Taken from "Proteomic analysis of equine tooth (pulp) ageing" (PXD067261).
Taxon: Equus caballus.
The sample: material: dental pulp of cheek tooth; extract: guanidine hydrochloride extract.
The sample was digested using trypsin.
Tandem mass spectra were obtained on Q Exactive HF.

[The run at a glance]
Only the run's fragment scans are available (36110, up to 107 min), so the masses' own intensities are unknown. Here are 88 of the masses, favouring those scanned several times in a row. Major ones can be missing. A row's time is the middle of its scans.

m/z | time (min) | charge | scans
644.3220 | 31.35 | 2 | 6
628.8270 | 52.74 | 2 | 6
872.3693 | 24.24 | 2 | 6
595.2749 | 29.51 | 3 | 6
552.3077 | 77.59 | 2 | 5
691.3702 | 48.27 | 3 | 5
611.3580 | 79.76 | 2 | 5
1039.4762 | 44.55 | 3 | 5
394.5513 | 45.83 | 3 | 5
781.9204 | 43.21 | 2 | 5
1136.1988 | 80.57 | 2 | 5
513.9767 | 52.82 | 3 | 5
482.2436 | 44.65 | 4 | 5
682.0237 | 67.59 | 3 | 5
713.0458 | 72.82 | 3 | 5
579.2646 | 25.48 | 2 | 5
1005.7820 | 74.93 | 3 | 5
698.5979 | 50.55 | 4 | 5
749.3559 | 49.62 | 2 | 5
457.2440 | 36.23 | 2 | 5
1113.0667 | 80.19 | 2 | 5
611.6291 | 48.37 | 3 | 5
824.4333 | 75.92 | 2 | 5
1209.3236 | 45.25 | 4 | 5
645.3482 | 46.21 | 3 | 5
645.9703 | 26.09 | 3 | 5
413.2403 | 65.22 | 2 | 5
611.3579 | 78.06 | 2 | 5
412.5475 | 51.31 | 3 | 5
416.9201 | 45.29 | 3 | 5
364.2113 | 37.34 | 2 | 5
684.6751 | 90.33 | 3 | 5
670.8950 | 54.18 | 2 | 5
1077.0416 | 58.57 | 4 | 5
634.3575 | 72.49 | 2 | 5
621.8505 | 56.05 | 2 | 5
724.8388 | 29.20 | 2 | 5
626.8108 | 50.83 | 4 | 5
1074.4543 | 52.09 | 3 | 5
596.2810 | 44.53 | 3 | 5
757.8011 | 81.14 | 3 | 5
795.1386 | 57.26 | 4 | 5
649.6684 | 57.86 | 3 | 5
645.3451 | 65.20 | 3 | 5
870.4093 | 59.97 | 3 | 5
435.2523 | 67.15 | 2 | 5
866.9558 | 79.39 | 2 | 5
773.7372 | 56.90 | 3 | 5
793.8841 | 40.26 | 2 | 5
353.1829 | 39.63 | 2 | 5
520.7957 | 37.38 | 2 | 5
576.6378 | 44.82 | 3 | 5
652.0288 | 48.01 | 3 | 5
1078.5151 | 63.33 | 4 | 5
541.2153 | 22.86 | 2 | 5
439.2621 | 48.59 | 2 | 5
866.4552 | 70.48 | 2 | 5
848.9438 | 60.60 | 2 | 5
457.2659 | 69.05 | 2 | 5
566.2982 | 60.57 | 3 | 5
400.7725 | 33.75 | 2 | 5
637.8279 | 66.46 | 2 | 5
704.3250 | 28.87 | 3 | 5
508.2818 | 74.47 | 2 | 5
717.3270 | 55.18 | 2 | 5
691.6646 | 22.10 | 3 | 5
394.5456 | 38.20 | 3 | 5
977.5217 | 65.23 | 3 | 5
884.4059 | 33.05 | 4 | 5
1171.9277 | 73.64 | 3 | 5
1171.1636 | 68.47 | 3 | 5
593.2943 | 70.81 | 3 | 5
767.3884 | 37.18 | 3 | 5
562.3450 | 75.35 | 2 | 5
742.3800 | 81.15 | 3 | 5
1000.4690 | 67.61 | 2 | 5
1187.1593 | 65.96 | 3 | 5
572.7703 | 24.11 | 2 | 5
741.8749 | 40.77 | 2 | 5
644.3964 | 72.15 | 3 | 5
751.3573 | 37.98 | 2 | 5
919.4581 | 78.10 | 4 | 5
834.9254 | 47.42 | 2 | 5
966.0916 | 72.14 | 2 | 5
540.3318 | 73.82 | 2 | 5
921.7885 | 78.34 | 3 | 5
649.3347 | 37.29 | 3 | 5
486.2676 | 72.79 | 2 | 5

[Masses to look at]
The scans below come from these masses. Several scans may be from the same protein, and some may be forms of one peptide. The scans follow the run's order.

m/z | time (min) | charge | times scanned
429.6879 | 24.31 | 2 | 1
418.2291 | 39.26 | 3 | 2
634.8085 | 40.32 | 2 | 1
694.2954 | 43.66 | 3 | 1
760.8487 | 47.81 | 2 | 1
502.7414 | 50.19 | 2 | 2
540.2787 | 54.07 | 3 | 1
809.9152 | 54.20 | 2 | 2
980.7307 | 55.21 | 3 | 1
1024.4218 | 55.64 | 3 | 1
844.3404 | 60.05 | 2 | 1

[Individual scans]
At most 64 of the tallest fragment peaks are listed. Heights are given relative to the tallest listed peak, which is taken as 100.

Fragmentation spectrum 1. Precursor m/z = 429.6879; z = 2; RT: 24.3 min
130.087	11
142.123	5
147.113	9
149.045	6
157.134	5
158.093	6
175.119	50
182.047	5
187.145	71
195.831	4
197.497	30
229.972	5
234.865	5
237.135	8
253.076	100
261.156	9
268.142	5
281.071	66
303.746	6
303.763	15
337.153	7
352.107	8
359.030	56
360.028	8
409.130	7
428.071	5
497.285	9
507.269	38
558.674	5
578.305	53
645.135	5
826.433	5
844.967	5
Fragment ions: {"158.09": "y1-NH3+", "175.12": "y1+", "253.08": "a2+", "281.07": "b2+", "352.11": "b3+", "409.13": "b4+", "507.27": "y4+", "578.31": "y5+"}
Potential peptides:
- C(pyrocam)HAGFQR, probability 60%
- none of these, probability 40%
Source protein: Fibrillin-2 (FBN2, F6ZXJ2), if the peptide is right

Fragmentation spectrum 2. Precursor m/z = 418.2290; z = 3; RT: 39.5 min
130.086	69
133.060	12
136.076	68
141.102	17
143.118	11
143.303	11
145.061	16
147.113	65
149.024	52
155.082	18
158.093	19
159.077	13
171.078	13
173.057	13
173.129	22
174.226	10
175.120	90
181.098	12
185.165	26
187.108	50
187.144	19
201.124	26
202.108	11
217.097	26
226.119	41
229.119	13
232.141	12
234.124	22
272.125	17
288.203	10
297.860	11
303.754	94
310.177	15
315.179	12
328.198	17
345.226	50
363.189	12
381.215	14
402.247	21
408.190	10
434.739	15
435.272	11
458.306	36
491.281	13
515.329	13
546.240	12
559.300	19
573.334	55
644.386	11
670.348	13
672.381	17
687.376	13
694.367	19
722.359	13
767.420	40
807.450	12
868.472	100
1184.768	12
Fragment ions: {"130.09": "y1-NH3+", "136.08": "imm. Y", "145.06": "a2+", "147.11": "y1+", "173.06": "b2+", "272.13": "b3+", "310.18": "y2+", "315.18": "internal TGR", "408.19": "internal PFY", "434.74": "y7++", "491.28": "y8++", "767.42": "y6+", "868.47": "y7+"}
Potential peptides:
- GDVLTGRPFYK, probability 99%
Source protein: Fibrillin-2 (FBN2, F6ZXJ2)

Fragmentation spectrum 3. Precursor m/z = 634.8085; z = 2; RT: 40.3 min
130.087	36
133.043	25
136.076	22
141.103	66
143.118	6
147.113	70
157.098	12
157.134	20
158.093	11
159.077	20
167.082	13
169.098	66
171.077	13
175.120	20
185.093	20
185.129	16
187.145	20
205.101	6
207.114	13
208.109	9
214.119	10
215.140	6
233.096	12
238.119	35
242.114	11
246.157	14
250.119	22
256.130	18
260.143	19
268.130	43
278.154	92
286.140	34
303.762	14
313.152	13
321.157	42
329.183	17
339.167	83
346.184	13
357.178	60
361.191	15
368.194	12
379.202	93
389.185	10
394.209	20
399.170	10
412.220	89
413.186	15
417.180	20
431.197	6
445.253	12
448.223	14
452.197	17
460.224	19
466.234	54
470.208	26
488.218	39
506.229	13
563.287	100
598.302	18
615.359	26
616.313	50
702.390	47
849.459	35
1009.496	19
Fragment ions: {"133.04": "imm. C(cam)", "158.09": "y1-NH3+", "159.08": "b2+", "175.12": "y1+", "242.11": "b3-H2O+", "346.18": "y3+", "445.25": "y4+", "615.36": "y6+", "702.39": "y7+", "849.46": "y8+", "1009.50": "y9+"}
Potential peptides:
- TGTC(cam)FSGLVNGR, probability 90%
Source protein: Fibrillin-2 (FBN2, F6ZXJ2)

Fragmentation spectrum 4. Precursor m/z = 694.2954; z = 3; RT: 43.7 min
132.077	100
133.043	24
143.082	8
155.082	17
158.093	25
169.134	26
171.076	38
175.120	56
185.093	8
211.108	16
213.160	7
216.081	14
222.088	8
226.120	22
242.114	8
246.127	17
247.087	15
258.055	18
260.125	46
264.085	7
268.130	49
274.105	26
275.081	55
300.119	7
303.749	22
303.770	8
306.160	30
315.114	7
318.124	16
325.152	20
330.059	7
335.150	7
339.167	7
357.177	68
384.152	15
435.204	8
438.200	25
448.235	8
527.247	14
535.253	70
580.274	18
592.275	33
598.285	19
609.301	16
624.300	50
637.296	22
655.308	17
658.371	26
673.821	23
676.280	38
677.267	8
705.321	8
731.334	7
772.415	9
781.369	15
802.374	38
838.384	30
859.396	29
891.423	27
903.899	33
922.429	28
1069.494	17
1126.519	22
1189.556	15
Fragment ions: {"133.04": "imm. C(cam)", "158.09": "y1-NH3+", "175.12": "y1+", "247.09": "a2+", "258.06": "b2-NH3+", "275.08": "b2+", "318.12": "y2-NH3+", "335.15": "y2+", "448.24": "y3+", "609.30": "y9++", "658.37": "y5+", "673.82": "y10++", "731.33": "y11++", "772.42": "y6+", "838.38": "y13++", "903.90": "y14++"}
Potential peptides:
- NC(cam)MDVDEC(cam)ERNPLLC(cam)R, probability 99%
Source protein: Fibrillin-2 (FBN2, F6ZXJ2)

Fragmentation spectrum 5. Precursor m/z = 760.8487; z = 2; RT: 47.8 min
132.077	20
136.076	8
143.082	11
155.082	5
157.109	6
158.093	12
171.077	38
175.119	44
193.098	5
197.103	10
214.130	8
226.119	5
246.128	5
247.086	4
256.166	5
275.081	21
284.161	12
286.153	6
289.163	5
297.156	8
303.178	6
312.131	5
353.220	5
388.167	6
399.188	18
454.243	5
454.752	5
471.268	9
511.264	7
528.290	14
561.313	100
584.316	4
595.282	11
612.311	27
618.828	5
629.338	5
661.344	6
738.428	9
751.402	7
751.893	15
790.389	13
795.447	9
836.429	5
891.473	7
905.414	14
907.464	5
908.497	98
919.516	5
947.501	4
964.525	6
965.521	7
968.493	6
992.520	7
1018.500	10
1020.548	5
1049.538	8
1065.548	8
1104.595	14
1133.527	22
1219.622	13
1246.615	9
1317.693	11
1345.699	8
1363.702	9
Fragment ions: {"157.11": "y1-H2O+", "158.09": "y1-NH3+", "175.12": "y1+", "247.09": "a2+", "275.08": "b2+", "289.16": "y2+", "388.17": "b3+", "661.34": "y5+", "790.39": "y6+", "905.41": "y7+", "1018.50": "y8+", "1133.53": "y9+", "1246.62": "y10+"}
Potential peptides:
- NC(cam)IDIDEC(cam)LVNR, probability 99%
Source protein: Fibrillin-2 (FBN2, F6ZXJ2)

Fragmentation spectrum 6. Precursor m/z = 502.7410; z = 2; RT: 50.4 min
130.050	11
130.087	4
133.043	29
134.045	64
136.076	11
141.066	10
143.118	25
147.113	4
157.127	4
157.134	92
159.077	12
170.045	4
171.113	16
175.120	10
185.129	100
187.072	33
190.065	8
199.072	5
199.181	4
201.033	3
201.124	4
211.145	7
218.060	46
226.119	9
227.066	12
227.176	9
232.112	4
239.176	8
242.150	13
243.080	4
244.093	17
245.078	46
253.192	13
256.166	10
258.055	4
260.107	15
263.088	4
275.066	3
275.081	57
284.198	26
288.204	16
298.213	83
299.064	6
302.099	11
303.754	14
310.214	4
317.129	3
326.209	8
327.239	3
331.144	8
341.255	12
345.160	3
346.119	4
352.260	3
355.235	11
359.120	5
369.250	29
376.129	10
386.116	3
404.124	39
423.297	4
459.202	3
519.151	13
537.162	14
Fragment ions: {"133.04": "imm. C(cam)", "134.05": "y1+", "143.12": "internal AV-CO", "157.13": "a2+", "159.08": "internal GE-CO", "171.11": "internal AV", "185.13": "b2+", "187.07": "internal GE", "190.07": "internal C(cam)G-CO", "199.18": "internal LL-CO", "218.06": "internal C(cam)G", "227.18": "internal LL", "232.11": "internal VC(cam)-CO", "244.09": "internal GGE", "245.08": "y2-H2O+", "260.11": "internal VC(cam)", "263.09": "y2+", "275.08": "internal C(cam)GG", "284.20": "internal LAV", "298.21": "b3+", "302.10": "y3-H2O+", "317.13": "internal VC(cam)G", "331.14": "internal AVC(cam)", "341.26": "a4+", "359.12": "y4-H2O+", "369.25": "b4+", "404.12": "internal C(cam)GGE", "519.15": "y5-H2O+", "537.16": "y5+"}
Potential peptides:
- ALLAVC(cam)GGED, probability 98%
Source protein: Annexin (ANXA6, F6W787)

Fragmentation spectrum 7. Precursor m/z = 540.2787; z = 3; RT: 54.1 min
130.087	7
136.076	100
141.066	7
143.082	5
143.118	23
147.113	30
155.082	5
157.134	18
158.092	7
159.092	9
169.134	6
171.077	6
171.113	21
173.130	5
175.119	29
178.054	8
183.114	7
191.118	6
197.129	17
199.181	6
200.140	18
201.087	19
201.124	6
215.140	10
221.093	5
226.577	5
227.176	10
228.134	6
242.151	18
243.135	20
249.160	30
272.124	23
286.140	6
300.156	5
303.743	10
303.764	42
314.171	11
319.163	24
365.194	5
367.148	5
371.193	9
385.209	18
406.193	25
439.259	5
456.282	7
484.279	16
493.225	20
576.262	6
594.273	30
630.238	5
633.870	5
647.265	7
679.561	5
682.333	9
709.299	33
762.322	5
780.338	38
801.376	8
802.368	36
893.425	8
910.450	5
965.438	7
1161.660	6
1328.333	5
Fragment ions: {"130.09": "y1-NH3+", "143.12": "a2+", "147.11": "y1+", "171.11": "b2+", "242.15": "b3+", "272.12": "internal AAE", "300.16": "internal IAD", "314.17": "internal AEI", "319.16": "y3+", "371.19": "b4+", "385.21": "internal AAEI", "406.19": "y4+", "456.28": "a5+", "484.28": "b5+", "493.23": "y5+", "576.26": "y6-H2O+", "594.27": "y6+", "709.30": "y7+", "762.32": "y8-H2O+", "780.34": "y8+", "893.43": "y9+"}
Potential peptides:
- VAAEILEIADTSSGDK, probability 99%
Source protein: a variant or close relative of Annexin (ANXA6, F6W787)

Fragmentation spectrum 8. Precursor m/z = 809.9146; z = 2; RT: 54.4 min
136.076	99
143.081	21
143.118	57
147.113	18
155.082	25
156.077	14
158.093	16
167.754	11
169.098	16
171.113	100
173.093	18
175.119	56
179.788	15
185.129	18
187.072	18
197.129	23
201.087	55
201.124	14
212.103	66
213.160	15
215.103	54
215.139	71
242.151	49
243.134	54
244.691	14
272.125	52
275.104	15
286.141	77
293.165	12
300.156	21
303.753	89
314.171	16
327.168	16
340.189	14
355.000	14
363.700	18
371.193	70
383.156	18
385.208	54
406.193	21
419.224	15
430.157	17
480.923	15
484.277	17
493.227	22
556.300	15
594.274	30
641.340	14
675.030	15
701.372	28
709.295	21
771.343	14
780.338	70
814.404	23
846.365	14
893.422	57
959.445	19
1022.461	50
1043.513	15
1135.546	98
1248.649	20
Same neutral mass as scan 7, at another charge and at about the same time. Recurring here: that scan's b5+, y1+, y4+, y5+, y6+, y7+, y8+ and y9+.
Fragment ions: {"143.12": "a2+", "147.11": "y1+", "171.11": "b2+", "242.15": "b3+", "272.13": "internal AAE", "300.16": "internal IAD", "314.17": "internal AEI", "371.19": "b4+", "385.21": "internal AAEI", "406.19": "y4+", "484.28": "b5+", "493.23": "y5+", "594.27": "y6+", "709.30": "y7+", "780.34": "y8+", "893.42": "y9+", "1022.46": "y10+", "1135.55": "y11+"}
Potential peptides:
- VAAEILEIADTSSGDK, probability 99%
Source protein: a variant or close relative of Annexin (ANXA6, F6W787)

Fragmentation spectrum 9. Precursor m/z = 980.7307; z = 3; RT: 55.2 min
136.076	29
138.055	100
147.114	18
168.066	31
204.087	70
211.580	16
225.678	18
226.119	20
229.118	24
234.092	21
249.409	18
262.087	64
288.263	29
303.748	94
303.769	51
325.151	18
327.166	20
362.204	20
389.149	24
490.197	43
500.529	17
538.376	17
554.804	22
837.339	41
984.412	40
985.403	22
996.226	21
Fragment ions: {"147.11": "y1+", "234.09": "a2+", "262.09": "b2+", "362.20": "y3+", "389.15": "internal C(cam)ID", "490.20": "b4+", "837.34": "y7+", "984.41": "y8+"}
Potential peptides:
- TC(cam)IDVNEC(cam)DLNSNIC(cam)M(ox)FGEC(cam)ENTK picked at isotope +1, probability 85%
- none of these, probability 15%
Source protein: Fibrillin-2 (FBN2, F6ZXJ2)

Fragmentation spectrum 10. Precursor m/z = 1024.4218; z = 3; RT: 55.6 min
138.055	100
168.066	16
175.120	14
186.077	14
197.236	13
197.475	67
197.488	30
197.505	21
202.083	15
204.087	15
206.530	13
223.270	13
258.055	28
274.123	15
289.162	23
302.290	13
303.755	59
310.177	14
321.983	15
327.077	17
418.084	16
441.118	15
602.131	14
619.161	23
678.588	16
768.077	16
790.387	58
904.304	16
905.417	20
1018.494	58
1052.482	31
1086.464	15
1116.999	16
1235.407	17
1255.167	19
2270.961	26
Fragment ions: {"175.12": "y1+", "258.06": "b2+", "289.16": "y2+", "418.08": "b3+", "602.13": "b5-NH3+", "619.16": "b5+", "790.39": "y6+", "904.30": "b16-H2O++", "905.42": "y7+", "1018.49": "y8+", "1052.48": "y18++", "1117.00": "y19++"}
Potential peptides:
- C(cam)N(-nh3)C(cam)NSGYEPDASGRNC(cam)IDIDEC(cam)LVNR, probability 35%
- none of these, probability 65%
Source protein: Fibrillin-2 (FBN2, F6ZXJ2), if the peptide is right

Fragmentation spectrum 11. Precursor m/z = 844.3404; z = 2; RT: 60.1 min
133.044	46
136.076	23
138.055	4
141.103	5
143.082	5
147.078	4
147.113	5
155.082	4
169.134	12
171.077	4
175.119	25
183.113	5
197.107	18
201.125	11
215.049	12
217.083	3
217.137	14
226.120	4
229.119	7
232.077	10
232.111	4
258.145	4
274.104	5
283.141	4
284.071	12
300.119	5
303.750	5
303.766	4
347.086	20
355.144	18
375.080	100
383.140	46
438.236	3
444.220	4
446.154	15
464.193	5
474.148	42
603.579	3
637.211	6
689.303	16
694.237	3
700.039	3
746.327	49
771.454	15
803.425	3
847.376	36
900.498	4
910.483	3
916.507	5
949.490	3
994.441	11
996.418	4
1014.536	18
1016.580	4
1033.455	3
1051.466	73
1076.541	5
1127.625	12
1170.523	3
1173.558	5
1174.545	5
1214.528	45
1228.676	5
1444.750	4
Fragment ions: {"133.04": "imm. C(cam)", "136.08": "imm. Y", "155.08": "internal GP", "175.12": "y1+", "215.05": "b2+", "226.12": "internal PQ", "232.08": "internal AC(cam)", "283.14": "internal GPQ", "347.09": "a3+", "375.08": "b3+", "446.15": "a4+", "464.19": "y3+", "474.15": "b4+", "637.21": "b5+", "689.30": "y5+", "694.24": "b6+", "746.33": "y6+", "847.38": "y7+", "994.44": "y8+", "1033.46": "y9-H2O+", "1051.47": "y9+", "1214.53": "y10+"}
Potential peptides:
- C(pyrocam)AC(cam)VYGFTGPQC(cam)ER, probability 75%
- none of these, probability 25%
Source protein: Fibrillin-2 (FBN2, F6ZXJ2), if the peptide is right

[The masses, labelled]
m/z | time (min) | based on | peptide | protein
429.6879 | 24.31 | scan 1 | C(pyrocam)HAGFQR (uncertain) | FBN2, if the peptide is right
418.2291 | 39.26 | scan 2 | GDVLTGRPFYK | FBN2
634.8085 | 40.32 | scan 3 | TGTC(cam)FSGLVNGR | FBN2
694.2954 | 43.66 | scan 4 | NC(cam)MDVDEC(cam)ERNPLLC(cam)R | FBN2
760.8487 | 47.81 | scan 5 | NC(cam)IDIDEC(cam)LVNR | FBN2
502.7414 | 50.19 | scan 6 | ALLAVC(cam)GGED | ANXA6
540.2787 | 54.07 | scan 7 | VAAEILEIADTSSGDK | a variant or close relative of ANXA6
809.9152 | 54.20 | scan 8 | VAAEILEIADTSSGDK | a variant or close relative of ANXA6
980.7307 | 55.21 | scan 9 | TC(cam)IDVNEC(cam)DLNSNIC(cam)M(ox)FGEC(cam)ENTK picked at isotope +1 | FBN2
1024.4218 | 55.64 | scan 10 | C(cam)N(-nh3)C(cam)NSGYEPDASGRNC(cam)IDIDEC(cam)LVNR (only a guess) | FBN2, if the peptide is right
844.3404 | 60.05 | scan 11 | C(pyrocam)AC(cam)VYGFTGPQC(cam)ER (uncertain) | FBN2, if the peptide is right

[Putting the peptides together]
- Scans 2, 3, 4, 5 and 9: 5 peptides of Fibrillin-2 (FBN2, F6ZXJ2). These scans cover residues 363-374, 807-818, 1062-1072, 1155-1170 and 1322-1345 of its 2912 residues. Scans 1, 10 and 11 may belong here too.
- Scans 6, 7 and 8: 2 peptides of Annexin (ANXA6, F6W787) or of its close relatives.